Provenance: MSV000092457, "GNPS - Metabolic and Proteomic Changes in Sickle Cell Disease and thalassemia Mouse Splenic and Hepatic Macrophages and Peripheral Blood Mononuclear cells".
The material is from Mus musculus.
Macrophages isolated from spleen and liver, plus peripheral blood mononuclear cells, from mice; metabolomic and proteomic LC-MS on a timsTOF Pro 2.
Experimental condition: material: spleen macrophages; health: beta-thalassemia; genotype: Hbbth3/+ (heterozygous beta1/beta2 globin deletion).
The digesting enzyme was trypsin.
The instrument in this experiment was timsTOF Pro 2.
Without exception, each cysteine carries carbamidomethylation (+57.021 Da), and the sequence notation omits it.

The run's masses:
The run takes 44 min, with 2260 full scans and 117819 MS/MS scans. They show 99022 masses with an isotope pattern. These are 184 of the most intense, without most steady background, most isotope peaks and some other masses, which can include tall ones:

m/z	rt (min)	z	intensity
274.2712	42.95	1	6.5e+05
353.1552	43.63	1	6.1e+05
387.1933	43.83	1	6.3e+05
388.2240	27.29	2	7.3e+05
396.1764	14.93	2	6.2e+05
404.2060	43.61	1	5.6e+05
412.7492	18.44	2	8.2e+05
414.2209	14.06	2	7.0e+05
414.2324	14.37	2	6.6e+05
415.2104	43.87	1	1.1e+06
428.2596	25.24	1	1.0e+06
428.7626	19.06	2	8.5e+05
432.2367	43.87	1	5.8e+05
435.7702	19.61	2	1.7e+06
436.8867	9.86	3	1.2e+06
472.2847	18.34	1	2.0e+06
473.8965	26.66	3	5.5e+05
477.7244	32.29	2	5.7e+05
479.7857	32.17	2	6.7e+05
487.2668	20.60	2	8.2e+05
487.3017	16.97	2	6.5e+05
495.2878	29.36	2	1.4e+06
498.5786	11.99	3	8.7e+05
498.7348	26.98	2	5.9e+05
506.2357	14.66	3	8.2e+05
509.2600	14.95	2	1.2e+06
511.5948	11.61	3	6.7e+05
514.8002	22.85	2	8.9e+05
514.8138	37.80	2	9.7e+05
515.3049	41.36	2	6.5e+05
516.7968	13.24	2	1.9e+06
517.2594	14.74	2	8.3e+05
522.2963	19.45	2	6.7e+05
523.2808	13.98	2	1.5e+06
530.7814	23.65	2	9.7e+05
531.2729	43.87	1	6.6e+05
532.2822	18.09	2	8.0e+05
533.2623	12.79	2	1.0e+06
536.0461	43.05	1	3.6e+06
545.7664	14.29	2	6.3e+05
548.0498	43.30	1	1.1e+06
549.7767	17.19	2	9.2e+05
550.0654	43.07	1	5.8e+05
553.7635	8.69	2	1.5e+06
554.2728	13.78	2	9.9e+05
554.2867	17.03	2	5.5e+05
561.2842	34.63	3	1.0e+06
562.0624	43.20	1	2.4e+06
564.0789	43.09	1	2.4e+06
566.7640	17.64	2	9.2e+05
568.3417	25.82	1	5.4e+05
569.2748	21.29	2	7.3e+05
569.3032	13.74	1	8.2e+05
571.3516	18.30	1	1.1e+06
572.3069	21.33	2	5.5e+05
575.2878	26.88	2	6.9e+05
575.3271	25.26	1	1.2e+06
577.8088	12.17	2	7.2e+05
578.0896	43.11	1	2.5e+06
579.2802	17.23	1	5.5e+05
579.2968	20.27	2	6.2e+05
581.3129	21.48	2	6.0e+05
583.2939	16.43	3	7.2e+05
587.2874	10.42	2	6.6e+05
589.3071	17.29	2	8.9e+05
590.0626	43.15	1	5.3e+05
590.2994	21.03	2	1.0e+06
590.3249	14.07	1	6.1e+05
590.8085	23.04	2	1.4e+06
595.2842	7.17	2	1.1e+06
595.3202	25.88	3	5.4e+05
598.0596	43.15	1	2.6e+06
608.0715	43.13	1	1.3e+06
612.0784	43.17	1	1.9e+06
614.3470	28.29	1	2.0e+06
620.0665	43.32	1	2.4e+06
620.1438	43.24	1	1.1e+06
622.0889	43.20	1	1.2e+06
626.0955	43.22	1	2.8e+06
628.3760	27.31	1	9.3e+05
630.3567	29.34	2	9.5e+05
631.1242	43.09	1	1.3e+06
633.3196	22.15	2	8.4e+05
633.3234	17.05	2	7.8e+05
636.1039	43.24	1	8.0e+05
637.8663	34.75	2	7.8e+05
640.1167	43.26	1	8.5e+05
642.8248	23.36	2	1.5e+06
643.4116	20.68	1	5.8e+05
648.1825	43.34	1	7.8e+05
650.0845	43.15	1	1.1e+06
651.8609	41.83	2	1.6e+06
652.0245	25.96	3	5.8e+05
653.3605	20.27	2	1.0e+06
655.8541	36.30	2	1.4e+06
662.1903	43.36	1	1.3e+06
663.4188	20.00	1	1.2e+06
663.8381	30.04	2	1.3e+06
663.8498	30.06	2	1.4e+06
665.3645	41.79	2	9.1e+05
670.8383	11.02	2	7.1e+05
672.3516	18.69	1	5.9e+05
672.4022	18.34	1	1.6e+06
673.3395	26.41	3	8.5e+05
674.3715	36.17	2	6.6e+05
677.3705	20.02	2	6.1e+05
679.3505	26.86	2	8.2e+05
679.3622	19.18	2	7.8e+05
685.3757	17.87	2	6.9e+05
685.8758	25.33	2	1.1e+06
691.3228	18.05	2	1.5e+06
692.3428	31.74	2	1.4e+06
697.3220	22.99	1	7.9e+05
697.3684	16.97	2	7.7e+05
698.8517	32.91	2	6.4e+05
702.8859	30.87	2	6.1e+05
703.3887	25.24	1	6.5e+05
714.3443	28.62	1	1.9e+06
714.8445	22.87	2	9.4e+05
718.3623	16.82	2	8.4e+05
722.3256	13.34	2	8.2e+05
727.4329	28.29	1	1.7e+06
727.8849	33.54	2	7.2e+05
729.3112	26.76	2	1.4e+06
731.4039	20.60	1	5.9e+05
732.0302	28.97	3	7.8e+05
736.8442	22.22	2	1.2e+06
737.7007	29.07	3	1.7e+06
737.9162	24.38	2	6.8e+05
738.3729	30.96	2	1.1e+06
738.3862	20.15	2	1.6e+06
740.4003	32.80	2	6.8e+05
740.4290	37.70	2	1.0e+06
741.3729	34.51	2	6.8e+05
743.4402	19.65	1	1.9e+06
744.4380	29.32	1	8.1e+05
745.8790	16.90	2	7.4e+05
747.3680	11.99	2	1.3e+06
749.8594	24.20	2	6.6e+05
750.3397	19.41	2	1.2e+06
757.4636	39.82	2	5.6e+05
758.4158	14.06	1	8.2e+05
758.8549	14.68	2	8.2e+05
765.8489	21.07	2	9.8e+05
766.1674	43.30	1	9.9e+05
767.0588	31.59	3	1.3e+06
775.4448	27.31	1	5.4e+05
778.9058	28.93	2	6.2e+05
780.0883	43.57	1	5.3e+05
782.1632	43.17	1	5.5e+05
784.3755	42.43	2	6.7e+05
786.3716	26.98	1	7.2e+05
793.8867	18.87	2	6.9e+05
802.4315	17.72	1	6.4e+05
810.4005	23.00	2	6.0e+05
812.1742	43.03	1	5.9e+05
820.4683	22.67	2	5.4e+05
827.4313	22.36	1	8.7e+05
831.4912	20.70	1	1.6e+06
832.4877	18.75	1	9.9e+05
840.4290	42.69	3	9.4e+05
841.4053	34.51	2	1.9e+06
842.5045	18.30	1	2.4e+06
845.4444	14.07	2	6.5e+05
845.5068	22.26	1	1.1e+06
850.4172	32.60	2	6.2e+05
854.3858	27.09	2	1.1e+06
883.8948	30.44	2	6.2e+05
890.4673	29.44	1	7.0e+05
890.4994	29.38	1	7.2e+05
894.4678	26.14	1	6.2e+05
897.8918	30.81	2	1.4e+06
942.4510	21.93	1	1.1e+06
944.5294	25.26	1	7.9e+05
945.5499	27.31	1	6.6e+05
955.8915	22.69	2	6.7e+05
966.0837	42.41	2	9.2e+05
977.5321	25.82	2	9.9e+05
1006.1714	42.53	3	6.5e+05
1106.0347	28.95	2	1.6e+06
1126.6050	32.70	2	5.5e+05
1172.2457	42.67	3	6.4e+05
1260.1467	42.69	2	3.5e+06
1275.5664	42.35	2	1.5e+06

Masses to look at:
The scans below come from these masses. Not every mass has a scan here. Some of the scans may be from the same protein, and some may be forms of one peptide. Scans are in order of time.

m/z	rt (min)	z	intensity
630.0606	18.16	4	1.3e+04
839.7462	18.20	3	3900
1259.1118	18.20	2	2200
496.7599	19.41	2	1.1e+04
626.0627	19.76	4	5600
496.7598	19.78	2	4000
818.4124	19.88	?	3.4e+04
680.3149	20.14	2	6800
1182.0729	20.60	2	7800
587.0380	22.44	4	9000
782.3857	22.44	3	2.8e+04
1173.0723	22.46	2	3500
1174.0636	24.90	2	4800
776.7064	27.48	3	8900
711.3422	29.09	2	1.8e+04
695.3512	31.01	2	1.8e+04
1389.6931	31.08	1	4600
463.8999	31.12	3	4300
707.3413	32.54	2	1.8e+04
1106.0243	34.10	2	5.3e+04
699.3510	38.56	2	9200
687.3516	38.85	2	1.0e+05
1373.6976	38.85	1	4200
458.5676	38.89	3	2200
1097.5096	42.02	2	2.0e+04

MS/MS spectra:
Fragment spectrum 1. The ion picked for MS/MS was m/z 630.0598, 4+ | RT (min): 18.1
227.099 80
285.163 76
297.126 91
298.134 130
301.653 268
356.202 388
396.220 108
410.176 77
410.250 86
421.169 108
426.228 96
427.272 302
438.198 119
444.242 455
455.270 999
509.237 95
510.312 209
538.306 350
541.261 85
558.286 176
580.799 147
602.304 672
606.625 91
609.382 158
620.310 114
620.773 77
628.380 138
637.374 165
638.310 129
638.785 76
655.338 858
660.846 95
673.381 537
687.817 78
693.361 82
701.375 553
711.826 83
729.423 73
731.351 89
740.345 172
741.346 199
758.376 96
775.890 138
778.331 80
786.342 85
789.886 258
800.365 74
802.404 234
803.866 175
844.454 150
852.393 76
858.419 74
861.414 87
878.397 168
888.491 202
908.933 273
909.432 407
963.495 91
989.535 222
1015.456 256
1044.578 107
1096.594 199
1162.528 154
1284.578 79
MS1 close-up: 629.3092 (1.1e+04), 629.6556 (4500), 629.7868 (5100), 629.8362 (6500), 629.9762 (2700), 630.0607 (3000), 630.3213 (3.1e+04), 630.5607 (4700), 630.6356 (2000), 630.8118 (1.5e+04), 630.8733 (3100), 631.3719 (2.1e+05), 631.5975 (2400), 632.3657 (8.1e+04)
Peak annotations:
455.27  b4+
655.34  y6+
602.30  b5+
701.38  b6+
673.38  a6+
444.24  y4+
909.43  y16++ isotope
356.20  b3+
538.31  b5-CH4SO+
427.27  a4+
908.93  y16++
301.65  b5++
789.89  b14++
802.40  y7+
1096.59  b10+
558.29  y5+
803.87  y14++
637.37  b6-CH4SO+
638.31  y6-NH3+
438.20  int(PNPE)
620.31  int(PLGQHS)
396.22  int(PLGQ)
426.23  y4-H2O+
660.85  b12++
509.24  int(PNPEA)
541.26  y5-NH3+
227.10  int(PE)
1284.58  y11+
410.18  int(GQHS)
285.16  b2+
858.42  b15++
Best match: RQAVM[Oxidation]VPLGQHSEEHFPNPEAK (99%)
Source protein: Polyunsaturated fatty acid lipoxygenase ALOX15 (Alox15, P39654)

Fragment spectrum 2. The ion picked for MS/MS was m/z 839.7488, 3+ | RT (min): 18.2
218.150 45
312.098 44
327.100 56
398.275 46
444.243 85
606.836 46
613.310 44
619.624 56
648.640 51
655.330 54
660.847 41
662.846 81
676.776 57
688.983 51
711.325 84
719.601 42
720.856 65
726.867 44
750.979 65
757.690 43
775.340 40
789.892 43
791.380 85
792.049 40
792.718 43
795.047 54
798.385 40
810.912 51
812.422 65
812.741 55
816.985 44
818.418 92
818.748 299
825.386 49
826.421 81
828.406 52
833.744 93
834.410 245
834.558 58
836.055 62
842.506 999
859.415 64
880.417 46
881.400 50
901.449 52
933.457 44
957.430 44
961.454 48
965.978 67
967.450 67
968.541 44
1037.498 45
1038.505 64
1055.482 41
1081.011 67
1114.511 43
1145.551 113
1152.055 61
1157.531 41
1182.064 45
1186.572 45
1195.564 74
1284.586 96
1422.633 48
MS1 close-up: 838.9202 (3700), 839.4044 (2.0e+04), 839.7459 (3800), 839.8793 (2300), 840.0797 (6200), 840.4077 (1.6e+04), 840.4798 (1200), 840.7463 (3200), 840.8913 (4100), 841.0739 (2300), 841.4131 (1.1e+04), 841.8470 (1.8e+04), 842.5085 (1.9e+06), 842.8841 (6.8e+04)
The same neutral mass as scan 1, at another charge and at about the same time. Recurring here: scan 1's b12++, b14++, y4+, y6+ and y11+.
Peak annotations:
1284.59  y11+
833.74  prec-H2O+++
818.42  prec-CH4SO+++
444.24  y4+
711.33  y12++
655.33  y6+
1037.50  b18++
218.15  y2+
968.54  b9+
789.89  b14++
660.85  b12++
Best match: RQAVM[Oxidation]VPLGQHSEEHFPNPEAK (90%)
Source protein: Polyunsaturated fatty acid lipoxygenase ALOX15 (Alox15, P39654)

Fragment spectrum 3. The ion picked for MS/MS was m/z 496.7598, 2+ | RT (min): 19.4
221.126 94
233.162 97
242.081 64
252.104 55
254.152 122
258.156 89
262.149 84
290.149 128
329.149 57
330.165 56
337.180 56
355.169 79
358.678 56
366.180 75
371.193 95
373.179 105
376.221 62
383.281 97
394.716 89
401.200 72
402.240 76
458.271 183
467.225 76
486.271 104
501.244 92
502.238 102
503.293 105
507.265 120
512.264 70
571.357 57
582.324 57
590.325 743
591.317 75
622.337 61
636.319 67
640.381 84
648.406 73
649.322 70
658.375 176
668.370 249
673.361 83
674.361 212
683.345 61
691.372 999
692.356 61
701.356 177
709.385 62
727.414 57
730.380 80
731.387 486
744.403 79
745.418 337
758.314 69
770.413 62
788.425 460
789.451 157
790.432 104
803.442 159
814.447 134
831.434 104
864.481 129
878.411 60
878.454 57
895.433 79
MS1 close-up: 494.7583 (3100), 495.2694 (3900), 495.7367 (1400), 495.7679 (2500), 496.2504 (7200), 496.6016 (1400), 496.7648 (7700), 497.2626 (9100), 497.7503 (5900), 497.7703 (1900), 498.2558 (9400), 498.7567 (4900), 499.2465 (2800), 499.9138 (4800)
Peak annotations:
691.37  y6+
590.33  y5+
788.43  y7+
503.29  y4+
373.18  y3-NH3+
486.27  y4-NH3+
394.72  y7++
262.15  y2+
673.36  y6-H2O+
770.41  y7-H2O+
Best match: GFPTSLQSR (99%)
Source protein: Polyunsaturated fatty acid lipoxygenase ALOX15 (Alox15, P39654)

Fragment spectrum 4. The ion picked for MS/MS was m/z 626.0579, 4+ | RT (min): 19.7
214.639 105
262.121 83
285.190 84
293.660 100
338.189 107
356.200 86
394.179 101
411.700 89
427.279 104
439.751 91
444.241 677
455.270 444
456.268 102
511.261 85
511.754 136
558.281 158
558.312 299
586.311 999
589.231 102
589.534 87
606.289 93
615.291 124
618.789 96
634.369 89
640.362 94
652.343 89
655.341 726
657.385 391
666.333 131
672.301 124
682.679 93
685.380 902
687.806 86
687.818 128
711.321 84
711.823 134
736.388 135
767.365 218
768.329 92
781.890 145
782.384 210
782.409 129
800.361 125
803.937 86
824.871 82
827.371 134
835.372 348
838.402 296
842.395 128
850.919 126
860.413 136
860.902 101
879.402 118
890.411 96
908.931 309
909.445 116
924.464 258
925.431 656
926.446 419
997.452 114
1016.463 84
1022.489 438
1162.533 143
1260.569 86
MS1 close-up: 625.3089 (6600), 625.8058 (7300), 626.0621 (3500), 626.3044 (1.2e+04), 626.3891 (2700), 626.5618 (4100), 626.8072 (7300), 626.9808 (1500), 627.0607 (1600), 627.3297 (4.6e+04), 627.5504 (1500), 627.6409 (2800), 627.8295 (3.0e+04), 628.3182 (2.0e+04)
Against scan 1, the neutral mass is about 16.01 Da lighter. Recurring here: scan 1's b3+, b4+, y4+, y5+, y6+ and y16++. Moved by the same mass, divided by the ion's charge: scan 1's b5+ to 586.31, b6+ to 685.38, b14++ to 781.89.
Peak annotations:
586.31  b5+
685.38  b6+
655.34  y6+
444.24  y4+
455.27  b4+
657.39  a6+
908.93  y16++
558.31  a5+
782.38  y21+++
558.28  y5+
781.89  b14++
860.41  y15++
711.82  y12++ isotope
338.19  b3-H2O+
427.28  a4+
293.66  b5++
606.29  y16+++
439.75  b8-NH3++
356.20  b3+
711.32  y12++
Best match: RQAVMVPLGQHSEEHFPNPEAK (99%)
Source protein: Polyunsaturated fatty acid lipoxygenase ALOX15 (Alox15, P39654)

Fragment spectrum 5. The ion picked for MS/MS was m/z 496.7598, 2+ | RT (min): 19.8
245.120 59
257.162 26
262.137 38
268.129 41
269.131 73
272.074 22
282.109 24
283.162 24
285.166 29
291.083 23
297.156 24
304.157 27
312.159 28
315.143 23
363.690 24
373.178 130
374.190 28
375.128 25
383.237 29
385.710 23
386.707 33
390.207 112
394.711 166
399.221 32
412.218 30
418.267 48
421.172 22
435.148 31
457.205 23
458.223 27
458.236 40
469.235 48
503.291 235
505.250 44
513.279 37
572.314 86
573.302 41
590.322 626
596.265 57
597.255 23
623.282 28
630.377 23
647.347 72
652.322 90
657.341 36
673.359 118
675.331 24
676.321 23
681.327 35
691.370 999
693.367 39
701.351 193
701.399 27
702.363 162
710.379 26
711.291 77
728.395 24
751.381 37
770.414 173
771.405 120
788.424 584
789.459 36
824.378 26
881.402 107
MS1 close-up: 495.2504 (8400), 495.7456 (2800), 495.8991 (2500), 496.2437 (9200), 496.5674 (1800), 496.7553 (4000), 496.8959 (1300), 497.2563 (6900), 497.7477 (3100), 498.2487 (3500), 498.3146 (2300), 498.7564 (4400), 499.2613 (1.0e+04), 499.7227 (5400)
The same precursor as scan 3 and at about the same time. Shared peaks include scan 3's y4+, y5+, y6+, y7+ and y7++.
Peak annotations:
691.37  y6+
590.32  y5+
788.42  y7+
503.29  y4+
770.41  y7-H2O+
394.71  y7++
373.18  y3-NH3+
673.36  y6-H2O+
390.21  y3+
572.31  y5-H2O+
245.12  y2-NH3+
573.30  y5-NH3+
385.71  y7-H2O++
Best match: GFPTSLQSR (99%)
Source protein: Polyunsaturated fatty acid lipoxygenase ALOX15 (Alox15, P39654)
Likely co-fragmented peptide: LGLDYEER, charge 2, m/z 497.74; its peaks: b4+ 399.22, y4+ 596.27, y5+ 711.29, y6+ 824.38

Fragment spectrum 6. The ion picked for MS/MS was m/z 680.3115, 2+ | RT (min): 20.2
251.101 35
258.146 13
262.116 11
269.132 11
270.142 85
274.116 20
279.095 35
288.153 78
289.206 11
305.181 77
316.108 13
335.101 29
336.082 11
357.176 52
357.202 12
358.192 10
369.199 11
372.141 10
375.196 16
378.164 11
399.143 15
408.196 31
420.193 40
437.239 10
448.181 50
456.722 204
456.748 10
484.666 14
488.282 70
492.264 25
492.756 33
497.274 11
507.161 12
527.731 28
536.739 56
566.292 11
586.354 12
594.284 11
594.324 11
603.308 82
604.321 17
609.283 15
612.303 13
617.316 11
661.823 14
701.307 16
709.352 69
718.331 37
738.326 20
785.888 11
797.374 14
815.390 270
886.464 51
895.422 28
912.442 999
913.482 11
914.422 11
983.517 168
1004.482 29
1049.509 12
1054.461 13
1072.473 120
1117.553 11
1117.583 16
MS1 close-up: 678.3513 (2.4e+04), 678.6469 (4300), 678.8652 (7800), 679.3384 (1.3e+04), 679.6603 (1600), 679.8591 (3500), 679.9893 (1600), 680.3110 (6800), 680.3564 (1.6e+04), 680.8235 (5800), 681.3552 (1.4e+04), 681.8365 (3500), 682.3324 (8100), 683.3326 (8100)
Peak annotations:
912.44  y8+
815.39  y7+
456.72  y8++
1072.47  y9+
270.14  b3-H2O+
603.31  y5+
288.15  b3+
488.28  y4+
536.74  y9++
448.18  b4+
718.33  y6+
408.20  y7++
895.42  y8-NH3+
527.73  y9-H2O++
375.20  y3+
701.31  y6-NH3+
609.28  int(PPDDLA)
797.37  y7-H2O+
1054.46  y9-H2O+
Best match: SSLCPPDDLAER (99%)
Source protein: Polyunsaturated fatty acid lipoxygenase ALOX15 (Alox15, P39654)

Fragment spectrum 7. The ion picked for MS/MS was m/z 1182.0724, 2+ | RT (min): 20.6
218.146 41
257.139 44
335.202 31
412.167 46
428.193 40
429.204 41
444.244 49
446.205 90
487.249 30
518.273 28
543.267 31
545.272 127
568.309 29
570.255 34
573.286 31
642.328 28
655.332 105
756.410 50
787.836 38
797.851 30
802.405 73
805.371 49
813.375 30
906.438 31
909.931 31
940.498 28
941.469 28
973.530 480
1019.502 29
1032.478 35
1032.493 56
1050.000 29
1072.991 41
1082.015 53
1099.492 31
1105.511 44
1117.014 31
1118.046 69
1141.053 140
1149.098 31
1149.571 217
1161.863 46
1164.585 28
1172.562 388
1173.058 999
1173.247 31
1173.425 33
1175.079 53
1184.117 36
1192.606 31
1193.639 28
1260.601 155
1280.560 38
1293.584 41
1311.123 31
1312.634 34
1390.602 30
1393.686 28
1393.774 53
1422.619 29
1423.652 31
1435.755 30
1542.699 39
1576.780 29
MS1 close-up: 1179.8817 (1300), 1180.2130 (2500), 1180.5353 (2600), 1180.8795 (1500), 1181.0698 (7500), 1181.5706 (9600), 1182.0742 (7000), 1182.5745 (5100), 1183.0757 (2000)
Peak annotations:
1173.06  prec-NH3++
1172.56  prec-H2O++
545.27  b5+
655.33  y6+
446.21  b4+
802.41  y7+
1082.02  y19++
444.24  y4+
218.15  y2+
1072.99  b19++
428.19  b4-H2O+
1542.70  b14-H2O+
1032.48  y18++
1099.49  b20-H2O++
1423.65  b13+
642.33  b6+
941.47  b9+
Best match: QAVM[Oxidation]VPLGQ[Deamidated]HSEEHFPNPEAK with an M+1 precursor (70%); QAVM[Oxidation]VPLGQHSEEHFPNPEAK with an M+2 precursor (10%); another sequence or form (20%)
The extra dalton could be deamidation or an isotope peak.
Source protein: Polyunsaturated fatty acid lipoxygenase ALOX15 (Alox15, P39654), if the peptide is right

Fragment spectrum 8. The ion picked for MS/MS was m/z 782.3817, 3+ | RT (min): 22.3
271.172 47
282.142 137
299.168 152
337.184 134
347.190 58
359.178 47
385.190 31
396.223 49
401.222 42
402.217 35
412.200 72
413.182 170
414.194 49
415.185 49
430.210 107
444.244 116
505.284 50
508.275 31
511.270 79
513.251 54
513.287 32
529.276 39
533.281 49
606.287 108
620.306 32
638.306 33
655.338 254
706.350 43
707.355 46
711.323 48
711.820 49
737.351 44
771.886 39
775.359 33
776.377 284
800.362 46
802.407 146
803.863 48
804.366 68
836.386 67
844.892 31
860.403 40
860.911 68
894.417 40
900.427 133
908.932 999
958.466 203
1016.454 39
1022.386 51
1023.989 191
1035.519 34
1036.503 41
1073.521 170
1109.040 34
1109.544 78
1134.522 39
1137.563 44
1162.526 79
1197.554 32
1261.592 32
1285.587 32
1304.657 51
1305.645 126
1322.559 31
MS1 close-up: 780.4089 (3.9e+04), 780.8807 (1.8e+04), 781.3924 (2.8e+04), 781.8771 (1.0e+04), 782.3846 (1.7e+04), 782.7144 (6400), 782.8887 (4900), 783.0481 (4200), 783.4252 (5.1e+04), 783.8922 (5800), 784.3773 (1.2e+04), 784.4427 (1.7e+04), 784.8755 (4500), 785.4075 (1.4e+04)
Against scan 4, the neutral mass is about 156.08 Da lighter. Shared peaks include that scan's y4+, y6+, y12++, y15++ and y16++.
Peak annotations:
908.93  y16++
776.38  prec-H2O+++
655.34  y6+
958.47  y17++
1023.99  y18++
1073.52  y19++
413.18  b4-NH3+
299.17  b3+
802.41  y7+
282.14  b3-NH3+
900.43  y16-NH3++
444.24  y4+
430.21  b4+
511.27  b5-H2O+
1109.54  y20++ isotope
412.20  b4-H2O+
804.37  y14++ isotope
860.91  y15++ isotope
347.19  y3+
533.28  int(PLGQH)
396.22  int(PLGQ)
711.82  y12++ isotope
803.86  y14++
711.32  y12++
271.17  a3+
401.22  int(AVMV)
860.40  y15++
894.42  b16++
529.28  b5+
402.22  a4+
1109.04  y20++
638.31  y6-NH3+
775.36  y13++
1197.55  y10+
Best match: QAVMVPLGQHSEEHFPNPEAK (99%)
Source protein: Polyunsaturated fatty acid lipoxygenase ALOX15 (Alox15, P39654)

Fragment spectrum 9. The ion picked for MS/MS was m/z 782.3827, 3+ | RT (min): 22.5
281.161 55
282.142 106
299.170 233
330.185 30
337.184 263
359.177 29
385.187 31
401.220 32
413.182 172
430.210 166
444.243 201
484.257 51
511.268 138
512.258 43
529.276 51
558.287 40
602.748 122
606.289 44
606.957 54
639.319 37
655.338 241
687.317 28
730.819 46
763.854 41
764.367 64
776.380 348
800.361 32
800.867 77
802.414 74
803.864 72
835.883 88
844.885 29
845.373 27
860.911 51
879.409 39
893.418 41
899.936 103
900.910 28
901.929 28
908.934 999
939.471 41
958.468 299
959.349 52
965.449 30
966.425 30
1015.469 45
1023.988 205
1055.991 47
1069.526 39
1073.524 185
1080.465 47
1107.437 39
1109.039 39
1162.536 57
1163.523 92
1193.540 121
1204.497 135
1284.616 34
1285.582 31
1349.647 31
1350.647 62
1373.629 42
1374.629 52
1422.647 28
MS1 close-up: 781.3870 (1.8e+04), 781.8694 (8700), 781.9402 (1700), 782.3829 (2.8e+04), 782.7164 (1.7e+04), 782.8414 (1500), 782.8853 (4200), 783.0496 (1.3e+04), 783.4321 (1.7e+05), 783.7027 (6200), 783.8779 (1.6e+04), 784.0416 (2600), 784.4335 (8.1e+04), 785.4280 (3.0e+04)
The same precursor as scan 8 and at about the same time. Recurring here: scan 8's y6+, y7+, y14++, y16++, y17++, y18++, y19++ and y20++.
Peak annotations:
908.93  y16++
776.38  prec-H2O+++
958.47  y17++
655.34  y6+
299.17  b3+
1023.99  y18++
444.24  y4+
1073.52  y19++
413.18  b4-NH3+
430.21  b4+
511.27  b5-H2O+
282.14  b3-NH3+
899.94  y16-H2O++
802.41  y7+
803.86  y14++
281.16  b3-H2O+
529.28  b5+
1055.99  b19-NH3++
1015.47  y18-NH3++
512.26  b5-NH3+
939.47  y8+
763.85  b14-NH3++
558.29  y5+
1109.04  y20++
639.32  b12++
401.22  int(AVMV)
330.19  int(VMV)
Best match: QAVMVPLGQHSEEHFPNPEAK (99%)
Source protein: Polyunsaturated fatty acid lipoxygenase ALOX15 (Alox15, P39654)

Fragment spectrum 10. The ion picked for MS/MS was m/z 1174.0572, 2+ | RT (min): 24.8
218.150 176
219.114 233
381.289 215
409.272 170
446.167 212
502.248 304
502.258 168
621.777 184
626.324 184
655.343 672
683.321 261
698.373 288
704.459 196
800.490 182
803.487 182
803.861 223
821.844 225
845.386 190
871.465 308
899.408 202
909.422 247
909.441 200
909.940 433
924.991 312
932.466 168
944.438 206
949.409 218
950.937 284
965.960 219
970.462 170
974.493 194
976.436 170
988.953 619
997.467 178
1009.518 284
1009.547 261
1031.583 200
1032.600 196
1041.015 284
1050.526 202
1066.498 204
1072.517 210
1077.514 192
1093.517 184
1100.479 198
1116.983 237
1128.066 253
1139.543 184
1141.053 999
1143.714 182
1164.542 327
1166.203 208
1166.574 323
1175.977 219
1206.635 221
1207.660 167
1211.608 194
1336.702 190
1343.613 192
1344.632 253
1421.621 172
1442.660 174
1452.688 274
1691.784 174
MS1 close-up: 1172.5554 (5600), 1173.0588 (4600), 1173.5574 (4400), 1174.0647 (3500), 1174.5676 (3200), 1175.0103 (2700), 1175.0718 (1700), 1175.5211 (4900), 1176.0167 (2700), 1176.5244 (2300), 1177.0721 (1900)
Peak annotations:
655.34  y6+
1164.54  prec-H2O++
909.42  y16++
626.32  b6+
218.15  y2+
1691.78  b15+
1421.62  y12+
Best match: QAVMVPLGQ[Deamidated]HSEEHFPNPEAK with an M+1 precursor (25%); another sequence or form (75%)
Source protein: Polyunsaturated fatty acid lipoxygenase ALOX15 (Alox15, P39654), if the peptide is right

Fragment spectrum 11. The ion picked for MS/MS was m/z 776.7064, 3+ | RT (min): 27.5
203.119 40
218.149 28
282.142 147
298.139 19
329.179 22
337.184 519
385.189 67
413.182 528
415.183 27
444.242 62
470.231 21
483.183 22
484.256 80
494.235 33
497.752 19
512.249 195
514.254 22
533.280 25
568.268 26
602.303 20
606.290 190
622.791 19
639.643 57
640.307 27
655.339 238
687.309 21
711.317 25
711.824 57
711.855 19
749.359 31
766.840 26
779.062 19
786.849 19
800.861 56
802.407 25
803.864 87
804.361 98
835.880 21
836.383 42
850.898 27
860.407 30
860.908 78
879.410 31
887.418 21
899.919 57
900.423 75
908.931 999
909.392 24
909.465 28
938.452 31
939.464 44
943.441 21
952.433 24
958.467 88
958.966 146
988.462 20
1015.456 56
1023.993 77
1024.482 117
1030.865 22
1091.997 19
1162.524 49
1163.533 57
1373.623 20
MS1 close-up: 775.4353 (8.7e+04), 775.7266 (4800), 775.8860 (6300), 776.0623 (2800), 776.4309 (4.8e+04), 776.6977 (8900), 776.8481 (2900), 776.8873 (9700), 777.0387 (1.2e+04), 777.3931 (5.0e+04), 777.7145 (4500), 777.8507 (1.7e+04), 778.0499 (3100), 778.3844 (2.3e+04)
Relative to scan 8, this peptide measures about 17.03 Da lighter. The peaks in common include scan 8's y6+, y7+, y12++, y14++, y15++, y16++, y17++ and y18++. Moved by the same mass: that scan's b3+ to 282.14, b4+ to 413.18, b5+ to 512.25.
Peak annotations:
908.93  y16++
413.18  b4+
655.34  y6+
512.25  b5+
282.14  b3+
958.97  y17++ isotope
804.36  y14++ isotope
958.47  y17++
803.86  y14++
484.26  a5+
1023.99  y18++
900.42  y16-NH3++
385.19  a4+
444.24  y4+
899.92  y16-H2O++
1015.46  y18-NH3++
939.46  y8+
494.24  b5-H2O+
860.41  y15++
218.15  y2+
766.84  y13-NH3++
711.32  y12++
802.41  y7+
533.28  int(PLGQH)
329.18  y3-H2O+
483.18  int(HSEE)
514.25  b10-NH3++
470.23  y8++
298.14  int(PEA)
Best match: [Gln->pyro-Glu]-QAVMVPLGQHSEEHFPNPEAK (99%)
Source protein: Polyunsaturated fatty acid lipoxygenase ALOX15 (Alox15, P39654)

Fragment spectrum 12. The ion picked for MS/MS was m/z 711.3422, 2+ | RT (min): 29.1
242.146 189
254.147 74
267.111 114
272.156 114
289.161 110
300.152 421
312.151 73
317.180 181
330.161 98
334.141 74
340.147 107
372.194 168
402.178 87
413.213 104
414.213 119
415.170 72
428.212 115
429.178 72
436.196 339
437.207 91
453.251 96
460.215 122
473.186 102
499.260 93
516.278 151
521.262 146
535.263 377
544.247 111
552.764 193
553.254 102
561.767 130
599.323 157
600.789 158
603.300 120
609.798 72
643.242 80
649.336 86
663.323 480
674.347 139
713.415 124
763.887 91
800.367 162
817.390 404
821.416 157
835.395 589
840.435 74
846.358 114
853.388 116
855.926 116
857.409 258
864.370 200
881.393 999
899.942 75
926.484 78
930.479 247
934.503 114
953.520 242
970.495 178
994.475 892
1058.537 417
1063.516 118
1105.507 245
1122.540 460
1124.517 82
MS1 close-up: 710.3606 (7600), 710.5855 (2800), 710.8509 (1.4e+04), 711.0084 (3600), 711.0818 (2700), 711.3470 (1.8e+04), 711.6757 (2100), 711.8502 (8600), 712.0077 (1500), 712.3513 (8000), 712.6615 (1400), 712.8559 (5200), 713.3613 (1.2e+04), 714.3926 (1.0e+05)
Peak annotations:
881.39  y6+
994.48  y7+
663.32  y5+
1122.54  y8+
300.15  b3+
1058.54  y8-CH4SO+
817.39  y6-CH4SO+
535.26  y4+
436.20  y3+
930.48  y7-CH4SO+
1105.51  y8-NH3+
864.37  y6-NH3+
599.32  y5-CH4SO+
561.77  y8++
460.22  int(QLW[Dioxidation])
428.21  b4+
272.16  a3+
289.16  y2+
553.25  y8-NH3++
609.80  y9-NH3++
Best match: DALQLW[Dioxidation]QVM[Oxidation]NR (90%)
Source protein: Polyunsaturated fatty acid lipoxygenase ALOX15 (Alox15, P39654)

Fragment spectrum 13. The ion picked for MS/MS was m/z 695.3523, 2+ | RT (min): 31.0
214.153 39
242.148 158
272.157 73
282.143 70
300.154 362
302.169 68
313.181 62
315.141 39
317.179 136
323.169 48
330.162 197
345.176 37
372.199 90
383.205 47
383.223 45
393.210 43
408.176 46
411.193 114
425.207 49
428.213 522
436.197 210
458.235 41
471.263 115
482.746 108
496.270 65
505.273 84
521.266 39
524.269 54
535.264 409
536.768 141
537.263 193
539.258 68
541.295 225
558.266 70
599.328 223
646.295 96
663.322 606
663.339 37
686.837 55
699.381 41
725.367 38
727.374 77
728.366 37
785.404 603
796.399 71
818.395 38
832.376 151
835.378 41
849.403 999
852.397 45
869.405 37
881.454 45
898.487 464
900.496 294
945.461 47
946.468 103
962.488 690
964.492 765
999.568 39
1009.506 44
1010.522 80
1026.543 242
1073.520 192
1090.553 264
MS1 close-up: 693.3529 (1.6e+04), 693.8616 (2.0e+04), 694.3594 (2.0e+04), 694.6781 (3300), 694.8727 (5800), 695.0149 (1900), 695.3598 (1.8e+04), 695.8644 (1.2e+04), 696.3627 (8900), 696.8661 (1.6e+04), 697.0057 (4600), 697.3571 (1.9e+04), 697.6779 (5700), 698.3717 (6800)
Relative to scan 12, the neutral mass is about 31.98 Da lighter. Shared peaks include that scan's b3+, b4+, y3+, y4+ and y5+. Moved by the same mass: scan 12's y6+ to 849.40, y7+ to 962.49, y8+ to 1090.55.
Peak annotations:
849.40  y6+
962.49  y7+
663.32  y5+
785.40  y6-CH4SO+
428.21  b4+
898.49  y7-CH4SO+
535.26  y4+
300.15  b3+
1090.55  y8+
1026.54  y8-CH4SO+
541.30  b5+
599.33  y5-CH4SO+
436.20  y3+
537.26  y8-NH3++
1073.52  y8-NH3+
242.15  int(LQ)
832.38  y6-NH3+
471.26  y4-CH4SO+
411.19  b4-NH3+
646.30  y5-NH3+
372.20  y3-CH4SO+
727.37  b6+
272.16  a3+
282.14  b3-H2O+
686.84  prec-NH3++
524.27  b5-NH3+
425.21  y6++
945.46  y7-NH3+
699.38  a6+
214.15  int(LQ-CO)
Best match: DALQLWQVM[Oxidation]NR (99%)
Source protein: Polyunsaturated fatty acid lipoxygenase ALOX15 (Alox15, P39654)

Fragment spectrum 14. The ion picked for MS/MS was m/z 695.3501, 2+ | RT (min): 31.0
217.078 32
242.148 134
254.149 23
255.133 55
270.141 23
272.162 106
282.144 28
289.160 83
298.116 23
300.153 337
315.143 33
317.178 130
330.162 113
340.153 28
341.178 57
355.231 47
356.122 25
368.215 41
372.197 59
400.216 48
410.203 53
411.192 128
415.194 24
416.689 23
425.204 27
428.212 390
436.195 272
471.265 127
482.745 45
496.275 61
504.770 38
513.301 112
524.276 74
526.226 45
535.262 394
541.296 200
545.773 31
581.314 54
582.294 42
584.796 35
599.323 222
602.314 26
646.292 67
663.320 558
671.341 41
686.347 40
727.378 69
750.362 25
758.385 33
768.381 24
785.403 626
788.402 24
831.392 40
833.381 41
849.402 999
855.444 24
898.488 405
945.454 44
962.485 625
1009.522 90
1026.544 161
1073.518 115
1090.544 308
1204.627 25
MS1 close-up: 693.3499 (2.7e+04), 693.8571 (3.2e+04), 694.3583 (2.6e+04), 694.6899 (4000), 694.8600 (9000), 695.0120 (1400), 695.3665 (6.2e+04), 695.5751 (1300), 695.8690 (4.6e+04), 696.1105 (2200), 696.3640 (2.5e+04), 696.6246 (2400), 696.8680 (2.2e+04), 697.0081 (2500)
Same precursor as scan 13 and at about the same time. Shared peaks include that scan's b6+, y3+, y4+, y5+, y6+, y6++, y7+ and y8+.
Peak annotations:
849.40  y6+
785.40  y6-CH4SO+
962.49  y7+
663.32  y5+
898.49  y7-CH4SO+
535.26  y4+
428.21  b4+
300.15  b3+
1090.54  y8+
436.20  y3+
599.32  y5-CH4SO+
541.30  b5+
1026.54  y8-CH4SO+
242.15  int(LQ)
411.19  b4-NH3+
471.27  y4-CH4SO+
1073.52  y8-NH3+
513.30  a5+
272.16  a3+
289.16  y2+
524.28  b5-NH3+
727.38  b6+
646.29  y5-NH3+
372.20  y3-CH4SO+
410.20  b4-H2O+
400.22  a4+
355.23  int(LQL)
945.45  y7-NH3+
686.35  prec-H2O++
315.14  int(WQ)
545.77  y8++
282.14  b3-H2O+
425.20  y6++
602.31  y9++
416.69  y6-NH3++
Best match: DALQLWQVM[Oxidation]NR (99%)
Source protein: Polyunsaturated fatty acid lipoxygenase ALOX15 (Alox15, P39654)

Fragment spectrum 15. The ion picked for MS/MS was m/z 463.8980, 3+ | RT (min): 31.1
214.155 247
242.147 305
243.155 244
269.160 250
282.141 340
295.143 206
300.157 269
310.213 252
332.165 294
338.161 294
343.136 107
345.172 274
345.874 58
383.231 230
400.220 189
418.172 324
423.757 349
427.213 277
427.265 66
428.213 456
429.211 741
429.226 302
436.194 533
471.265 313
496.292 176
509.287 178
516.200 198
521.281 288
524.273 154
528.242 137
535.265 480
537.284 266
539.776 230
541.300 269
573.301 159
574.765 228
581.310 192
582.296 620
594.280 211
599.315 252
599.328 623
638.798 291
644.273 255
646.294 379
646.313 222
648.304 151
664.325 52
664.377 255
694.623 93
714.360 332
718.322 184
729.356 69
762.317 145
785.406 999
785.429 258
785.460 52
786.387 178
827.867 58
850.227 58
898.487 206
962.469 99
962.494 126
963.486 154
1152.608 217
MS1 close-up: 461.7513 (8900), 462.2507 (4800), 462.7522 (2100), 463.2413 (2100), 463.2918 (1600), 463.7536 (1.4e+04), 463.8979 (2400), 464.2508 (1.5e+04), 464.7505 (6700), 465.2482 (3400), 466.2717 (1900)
The same neutral mass as scan 14, at another charge and at about the same time. Shared peaks include scan 14's b3+, b4+, b5+, y3+, y4+ and y7+.
Peak annotations:
785.41  y6-CH4SO+
599.33  y5-CH4SO+
436.19  y3+
535.27  y4+
428.21  b4+
646.29  y5-NH3+
282.14  b3-H2O+
471.27  y4-CH4SO+
332.17  y5++
300.16  b3+
541.30  b5+
898.49  y7-CH4SO+
400.22  a4+
524.27  b5-NH3+
962.49  y7+
Best match: DALQLWQVM[Oxidation]NR (99%)
Source protein: Polyunsaturated fatty acid lipoxygenase ALOX15 (Alox15, P39654)

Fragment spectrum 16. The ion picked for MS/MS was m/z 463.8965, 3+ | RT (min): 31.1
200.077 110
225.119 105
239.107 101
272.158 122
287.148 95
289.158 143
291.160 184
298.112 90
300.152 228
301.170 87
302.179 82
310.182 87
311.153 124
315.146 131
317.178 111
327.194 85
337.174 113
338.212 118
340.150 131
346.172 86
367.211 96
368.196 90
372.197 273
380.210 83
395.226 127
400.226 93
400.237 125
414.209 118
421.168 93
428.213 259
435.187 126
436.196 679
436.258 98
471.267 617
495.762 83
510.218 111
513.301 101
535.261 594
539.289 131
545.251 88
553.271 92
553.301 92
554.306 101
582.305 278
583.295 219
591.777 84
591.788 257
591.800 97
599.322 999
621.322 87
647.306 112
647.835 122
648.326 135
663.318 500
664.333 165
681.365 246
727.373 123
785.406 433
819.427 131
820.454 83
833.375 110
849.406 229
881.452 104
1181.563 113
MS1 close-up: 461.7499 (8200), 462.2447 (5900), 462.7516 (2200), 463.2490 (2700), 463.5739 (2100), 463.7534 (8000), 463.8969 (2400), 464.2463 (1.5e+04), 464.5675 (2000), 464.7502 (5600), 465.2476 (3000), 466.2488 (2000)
Same precursor as scan 15 and at about the same time. Recurring here: that scan's b3+, b4+, y3+ and y4+.
Peak annotations:
599.32  y5-CH4SO+
436.20  y3+
471.27  y4-CH4SO+
535.26  y4+
663.32  y5+
372.20  y3-CH4SO+
428.21  b4+
849.41  y6+
300.15  b3+
289.16  y2+
727.37  b6+
272.16  a3+
414.21  int(WQV)
Best match: DALQLWQVM[Oxidation]NR (99%)
Source protein: Polyunsaturated fatty acid lipoxygenase ALOX15 (Alox15, P39654)

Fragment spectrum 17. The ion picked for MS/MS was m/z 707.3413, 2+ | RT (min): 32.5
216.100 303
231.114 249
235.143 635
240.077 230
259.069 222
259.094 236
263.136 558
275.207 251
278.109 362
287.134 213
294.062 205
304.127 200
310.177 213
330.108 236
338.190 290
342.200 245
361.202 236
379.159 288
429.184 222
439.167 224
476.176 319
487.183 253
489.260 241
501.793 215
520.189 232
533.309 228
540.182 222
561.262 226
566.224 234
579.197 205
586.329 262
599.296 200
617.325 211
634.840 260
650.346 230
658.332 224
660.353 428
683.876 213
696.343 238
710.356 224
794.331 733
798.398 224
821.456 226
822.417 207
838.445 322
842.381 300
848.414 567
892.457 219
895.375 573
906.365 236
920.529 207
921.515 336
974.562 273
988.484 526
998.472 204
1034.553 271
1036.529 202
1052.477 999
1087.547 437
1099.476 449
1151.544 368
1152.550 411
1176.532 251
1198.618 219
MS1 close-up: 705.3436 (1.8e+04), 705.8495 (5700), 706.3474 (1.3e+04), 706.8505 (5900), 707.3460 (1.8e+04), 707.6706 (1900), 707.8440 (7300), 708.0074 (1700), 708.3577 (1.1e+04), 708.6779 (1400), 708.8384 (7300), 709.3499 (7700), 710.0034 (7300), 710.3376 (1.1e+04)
Peak annotations:
1052.48  y8+
235.14  a2+
848.41  y6+
263.14  b2+
988.48  y8-CH4SO+
1087.55  y9-CH4SO+
1152.55  y9+ isotope
1151.54  y9+
586.33  y4+
310.18  y2+
Best match: YVVGM[Oxidation]FDLYYK (99%)
Source protein: Polyunsaturated fatty acid lipoxygenase ALOX15 (Alox15, P39654)

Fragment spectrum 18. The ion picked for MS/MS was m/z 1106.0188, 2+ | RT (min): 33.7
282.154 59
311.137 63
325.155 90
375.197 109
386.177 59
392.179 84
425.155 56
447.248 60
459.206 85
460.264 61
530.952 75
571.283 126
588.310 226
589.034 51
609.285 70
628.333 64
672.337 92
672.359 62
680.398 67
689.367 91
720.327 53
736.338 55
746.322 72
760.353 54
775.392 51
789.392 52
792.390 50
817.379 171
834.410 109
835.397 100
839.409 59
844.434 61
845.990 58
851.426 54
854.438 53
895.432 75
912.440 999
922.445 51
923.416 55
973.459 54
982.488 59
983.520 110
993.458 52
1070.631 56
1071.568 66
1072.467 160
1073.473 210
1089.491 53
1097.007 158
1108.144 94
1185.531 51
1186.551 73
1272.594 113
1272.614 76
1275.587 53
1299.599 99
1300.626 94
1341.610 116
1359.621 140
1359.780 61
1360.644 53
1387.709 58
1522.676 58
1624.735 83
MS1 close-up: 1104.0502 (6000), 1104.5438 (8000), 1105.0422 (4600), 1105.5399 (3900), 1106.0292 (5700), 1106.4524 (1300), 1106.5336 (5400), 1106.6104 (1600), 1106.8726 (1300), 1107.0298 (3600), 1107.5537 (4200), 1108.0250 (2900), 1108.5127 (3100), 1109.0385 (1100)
Relative to scan 6, this peptide measures about 851.41 Da heavier. Recurring here: that scan's y3+, y8+ and y9+. Moved by the same mass: that scan's b4+ to 1299.60 (b12+ here).
Peak annotations:
912.44  y8+
588.31  b6+
1073.47  y9+ isotope
1072.47  y9+
1097.01  prec-H2O++
1359.62  y12+
571.28  b6-NH3+
1341.61  y12-H2O+
1272.59  y11+
375.20  y3+
834.41  b8-H2O+
835.40  b8-NH3+
1299.60  b12+
672.34  b7-NH3+
689.37  b7+
609.29  int(PPDDLA)
311.14  b4-NH3+
1522.68  y13+
Best match: QAGAFLTYSSLCPPDDLAER (90%)
Source protein: Polyunsaturated fatty acid lipoxygenase ALOX15 (Alox15, P39654)

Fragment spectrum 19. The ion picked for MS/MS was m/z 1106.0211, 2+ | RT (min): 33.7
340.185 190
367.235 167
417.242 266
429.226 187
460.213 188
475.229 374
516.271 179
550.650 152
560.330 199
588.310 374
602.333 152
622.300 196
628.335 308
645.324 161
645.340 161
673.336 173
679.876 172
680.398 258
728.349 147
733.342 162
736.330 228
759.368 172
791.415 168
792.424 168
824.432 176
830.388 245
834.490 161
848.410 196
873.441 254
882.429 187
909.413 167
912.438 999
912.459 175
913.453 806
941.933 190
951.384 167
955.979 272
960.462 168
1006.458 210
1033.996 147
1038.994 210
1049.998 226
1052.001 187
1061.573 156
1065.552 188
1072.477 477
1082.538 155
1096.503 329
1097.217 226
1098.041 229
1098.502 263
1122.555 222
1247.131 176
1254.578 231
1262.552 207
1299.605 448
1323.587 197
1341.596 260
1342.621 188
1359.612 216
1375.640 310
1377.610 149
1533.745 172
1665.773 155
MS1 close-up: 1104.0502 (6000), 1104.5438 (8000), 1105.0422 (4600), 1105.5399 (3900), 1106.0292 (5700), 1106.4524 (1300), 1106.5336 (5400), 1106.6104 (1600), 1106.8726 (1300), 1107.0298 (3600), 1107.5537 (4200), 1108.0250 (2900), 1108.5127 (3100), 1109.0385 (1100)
The same precursor as scan 18 and at about the same time. The peaks in common include scan 18's b6+, b12+, y8+, y9+ and y12+.
Peak annotations:
912.44  y8+
1072.48  y9+
1299.61  b12+
475.23  b5+
588.31  b6+
1341.60  y12-H2O+
1254.58  y11-H2O+
1122.56  b11-NH3+
1359.61  y12+
1006.46  y18++
Best match: QAGAFLTYSSLCPPDDLAER (90%)
Source protein: Polyunsaturated fatty acid lipoxygenase ALOX15 (Alox15, P39654)

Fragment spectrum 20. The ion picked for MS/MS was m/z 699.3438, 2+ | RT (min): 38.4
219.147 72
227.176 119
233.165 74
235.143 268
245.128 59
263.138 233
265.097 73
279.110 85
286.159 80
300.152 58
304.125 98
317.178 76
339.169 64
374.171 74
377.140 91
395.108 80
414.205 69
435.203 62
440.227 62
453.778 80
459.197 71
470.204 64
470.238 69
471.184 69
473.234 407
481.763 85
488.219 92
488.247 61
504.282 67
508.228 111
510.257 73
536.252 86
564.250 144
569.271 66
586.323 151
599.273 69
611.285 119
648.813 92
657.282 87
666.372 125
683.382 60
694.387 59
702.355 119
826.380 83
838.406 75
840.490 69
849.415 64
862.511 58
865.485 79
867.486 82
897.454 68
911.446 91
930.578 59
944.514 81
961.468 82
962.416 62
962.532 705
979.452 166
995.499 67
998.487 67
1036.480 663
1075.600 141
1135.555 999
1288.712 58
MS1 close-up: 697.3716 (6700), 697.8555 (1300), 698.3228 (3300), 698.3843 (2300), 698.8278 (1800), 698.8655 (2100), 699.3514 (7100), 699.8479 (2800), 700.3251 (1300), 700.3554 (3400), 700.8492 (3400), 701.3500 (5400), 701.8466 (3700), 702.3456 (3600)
Compared with scan 17, the neutral mass is about 16.00 Da lighter. Shared peaks include that scan's b2+ and y4+. Moved by the same mass: scan 17's y8+ to 1036.48, y9+ to 1135.56.
Peak annotations:
1135.56  y9+
1036.48  y8+
473.23  y3+
235.14  a2+
263.14  b2+
979.45  y7+
586.32  y4+
435.20  int(VGMF)
962.42  y7-NH3+
245.13  b2-H2O+
Best match: YVVGMFDLYYK (99%)
Source protein: Polyunsaturated fatty acid lipoxygenase ALOX15 (Alox15, P39654)

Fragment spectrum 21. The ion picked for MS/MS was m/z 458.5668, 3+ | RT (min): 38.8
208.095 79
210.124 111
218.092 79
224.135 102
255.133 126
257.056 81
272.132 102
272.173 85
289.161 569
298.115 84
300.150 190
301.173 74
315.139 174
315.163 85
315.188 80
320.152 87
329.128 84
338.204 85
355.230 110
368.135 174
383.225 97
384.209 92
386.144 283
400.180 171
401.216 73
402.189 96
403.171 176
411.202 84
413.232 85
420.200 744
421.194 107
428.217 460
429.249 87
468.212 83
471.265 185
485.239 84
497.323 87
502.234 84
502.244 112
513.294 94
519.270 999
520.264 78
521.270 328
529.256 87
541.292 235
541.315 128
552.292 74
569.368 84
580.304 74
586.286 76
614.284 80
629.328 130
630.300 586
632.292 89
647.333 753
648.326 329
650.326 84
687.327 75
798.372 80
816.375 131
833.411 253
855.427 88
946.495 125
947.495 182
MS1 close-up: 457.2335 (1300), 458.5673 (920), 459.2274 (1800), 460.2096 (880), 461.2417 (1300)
Relative to scan 16, this peptide measures about 15.99 Da lighter. Recurring here: scan 16's b3+, b4+ and y2+. Shifted by that mass: that scan's y3+ to 420.20, y4+ to 519.27, y5+ to 647.33, y6+ to 833.41.
Peak annotations:
519.27  y4+
647.33  y5+
420.20  y3+
630.30  y5-NH3+
289.16  y2+
428.22  b4+
833.41  y6+
541.29  b5+
300.15  b3+
403.17  y3-NH3+
816.38  y6-NH3+
541.32  int(LQLW)
946.50  y7+
502.24  y4-NH3+
272.13  y2-NH3+
402.19  y3-H2O+
855.43  b7+
529.26  y8-NH3++
Best match: DALQLWQVMNR (99%)
Source protein: Polyunsaturated fatty acid lipoxygenase ALOX15 (Alox15, P39654)

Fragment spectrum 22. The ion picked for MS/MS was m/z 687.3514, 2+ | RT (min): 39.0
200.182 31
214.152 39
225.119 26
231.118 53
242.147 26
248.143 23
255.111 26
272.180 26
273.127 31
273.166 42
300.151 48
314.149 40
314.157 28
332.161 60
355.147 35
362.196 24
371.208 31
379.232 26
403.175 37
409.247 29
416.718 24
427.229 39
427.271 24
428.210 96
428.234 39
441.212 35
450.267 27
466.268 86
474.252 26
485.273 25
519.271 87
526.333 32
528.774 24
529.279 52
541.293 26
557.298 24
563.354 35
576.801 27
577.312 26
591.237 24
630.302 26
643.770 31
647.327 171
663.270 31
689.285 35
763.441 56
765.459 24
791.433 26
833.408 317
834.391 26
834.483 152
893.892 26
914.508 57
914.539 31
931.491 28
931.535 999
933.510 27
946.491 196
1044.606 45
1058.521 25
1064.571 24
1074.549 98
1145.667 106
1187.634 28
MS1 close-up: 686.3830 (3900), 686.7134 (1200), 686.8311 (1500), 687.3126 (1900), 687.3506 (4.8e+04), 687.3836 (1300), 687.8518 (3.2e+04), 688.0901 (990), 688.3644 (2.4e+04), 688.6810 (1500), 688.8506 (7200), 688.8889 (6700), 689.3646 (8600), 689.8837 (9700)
Same neutral mass as scan 21, at another charge and at about the same time. The peaks in common include scan 21's b3+, b4+, b5+, y4+, y5+, y6+ and y7+.
Peak annotations:
833.41  y6+
946.49  y7+
647.33  y5+
1074.55  y8+
428.21  b4+
519.27  y4+
300.15  b3+
403.18  y3-NH3+
1187.63  y9+
541.29  b5+
630.30  y5-NH3+
Best match: DALQLWQVMNR (99%)
Source protein: Polyunsaturated fatty acid lipoxygenase ALOX15 (Alox15, P39654)

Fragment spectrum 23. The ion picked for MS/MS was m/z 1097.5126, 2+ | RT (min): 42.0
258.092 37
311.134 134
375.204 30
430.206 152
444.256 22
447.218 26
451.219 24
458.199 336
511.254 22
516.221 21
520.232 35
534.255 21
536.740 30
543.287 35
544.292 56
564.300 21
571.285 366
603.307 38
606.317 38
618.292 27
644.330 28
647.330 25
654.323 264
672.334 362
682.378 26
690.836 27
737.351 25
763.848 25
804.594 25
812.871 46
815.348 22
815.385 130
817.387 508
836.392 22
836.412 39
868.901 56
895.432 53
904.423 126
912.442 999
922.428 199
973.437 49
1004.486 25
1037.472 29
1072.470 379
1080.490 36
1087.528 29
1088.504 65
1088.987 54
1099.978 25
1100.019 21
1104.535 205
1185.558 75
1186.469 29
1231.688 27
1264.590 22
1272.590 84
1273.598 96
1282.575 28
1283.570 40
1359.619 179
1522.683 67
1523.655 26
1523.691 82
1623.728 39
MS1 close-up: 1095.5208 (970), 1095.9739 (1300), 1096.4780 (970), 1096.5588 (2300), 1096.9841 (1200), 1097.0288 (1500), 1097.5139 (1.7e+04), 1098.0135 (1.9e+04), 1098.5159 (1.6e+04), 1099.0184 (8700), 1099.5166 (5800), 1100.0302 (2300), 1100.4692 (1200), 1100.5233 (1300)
Compared with scan 18, this peptide measures about 17.01 Da lighter. The peaks in common include scan 18's y8+, y9+, y11+, y12+ and y13+. Shifted by that mass: that scan's b6+ to 571.29, b12+ to 1282.58.
Peak annotations:
912.44  y8+
817.39  b8-H2O+
1072.47  y9+
571.29  b6+
672.33  b7+
458.20  b5+
654.32  b7-H2O+
1104.54  b11-H2O+
922.43  b9+
1359.62  y12+
430.21  a5+
311.13  b4+
815.39  y7+
904.42  b9-H2O+
1273.60  y11+ isotope
1272.59  y11+
1523.69  y13+ isotope
1185.56  y10+
1522.68  y13+
1088.50  prec-H2O++
868.90  y15++
1088.99  prec-NH3++
1283.57  b12+ isotope
1623.73  y14+
603.31  y5+
258.09  int(CP)
543.29  a6+
1282.58  b12+
451.22  int(YSSL)
Best match: [Gln->pyro-Glu]-QAGAFLTYSSLCPPDDLAER (99%)
Source protein: Polyunsaturated fatty acid lipoxygenase ALOX15 (Alox15, P39654)

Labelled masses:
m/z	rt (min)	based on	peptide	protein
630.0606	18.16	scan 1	RQAVM[Oxidation]VPLGQHSEEHFPNPEAK	Alox15
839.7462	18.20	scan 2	RQAVM[Oxidation]VPLGQHSEEHFPNPEAK	Alox15
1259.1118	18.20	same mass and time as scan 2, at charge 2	RQAVM[Oxidation]VPLGQHSEEHFPNPEAK	Alox15
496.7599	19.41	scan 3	GFPTSLQSR	Alox15
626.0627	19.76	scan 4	RQAVMVPLGQHSEEHFPNPEAK	Alox15
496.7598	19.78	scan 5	GFPTSLQSR	Alox15
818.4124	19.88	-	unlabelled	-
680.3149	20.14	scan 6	SSLCPPDDLAER	Alox15
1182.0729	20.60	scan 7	QAVM[Oxidation]VPLGQ[Deamidated]HSEEHFPNPEAK with an M+1 precursor (uncertain)	Alox15, if the peptide is right
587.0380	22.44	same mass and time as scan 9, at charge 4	QAVMVPLGQHSEEHFPNPEAK	Alox15
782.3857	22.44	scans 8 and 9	QAVMVPLGQHSEEHFPNPEAK	Alox15
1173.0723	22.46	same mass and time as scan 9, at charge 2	QAVMVPLGQHSEEHFPNPEAK	Alox15
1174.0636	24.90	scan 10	QAVMVPLGQ[Deamidated]HSEEHFPNPEAK with an M+1 precursor (only a guess)	Alox15, if the peptide is right
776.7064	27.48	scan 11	[Gln->pyro-Glu]-QAVMVPLGQHSEEHFPNPEAK	Alox15
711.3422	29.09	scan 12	DALQLW[Dioxidation]QVM[Oxidation]NR	Alox15
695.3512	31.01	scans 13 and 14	DALQLWQVM[Oxidation]NR	Alox15
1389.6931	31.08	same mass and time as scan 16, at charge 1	DALQLWQVM[Oxidation]NR	Alox15
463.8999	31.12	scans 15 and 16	DALQLWQVM[Oxidation]NR	Alox15
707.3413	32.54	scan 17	YVVGM[Oxidation]FDLYYK	Alox15
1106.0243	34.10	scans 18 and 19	QAGAFLTYSSLCPPDDLAER	Alox15
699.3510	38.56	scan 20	YVVGMFDLYYK	Alox15
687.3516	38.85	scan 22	DALQLWQVMNR	Alox15
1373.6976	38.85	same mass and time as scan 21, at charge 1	DALQLWQVMNR	Alox15
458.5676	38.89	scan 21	DALQLWQVMNR	Alox15
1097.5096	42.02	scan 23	[Gln->pyro-Glu]-QAGAFLTYSSLCPPDDLAER	Alox15

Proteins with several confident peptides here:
- Scans 1, 2, 3, 4, 5, 6, 8, 9, 11, 12, 13, 14, 15, 16, 17, 18, 19, 20, 21, 22 and 23: 7 peptides of Polyunsaturated fatty acid lipoxygenase ALOX15 (Alox15, P39654). These scans cover residues 432-451, 464-485, 515-523 and 600-621 of its 663 residues. Scans 7 and 10 may belong here too.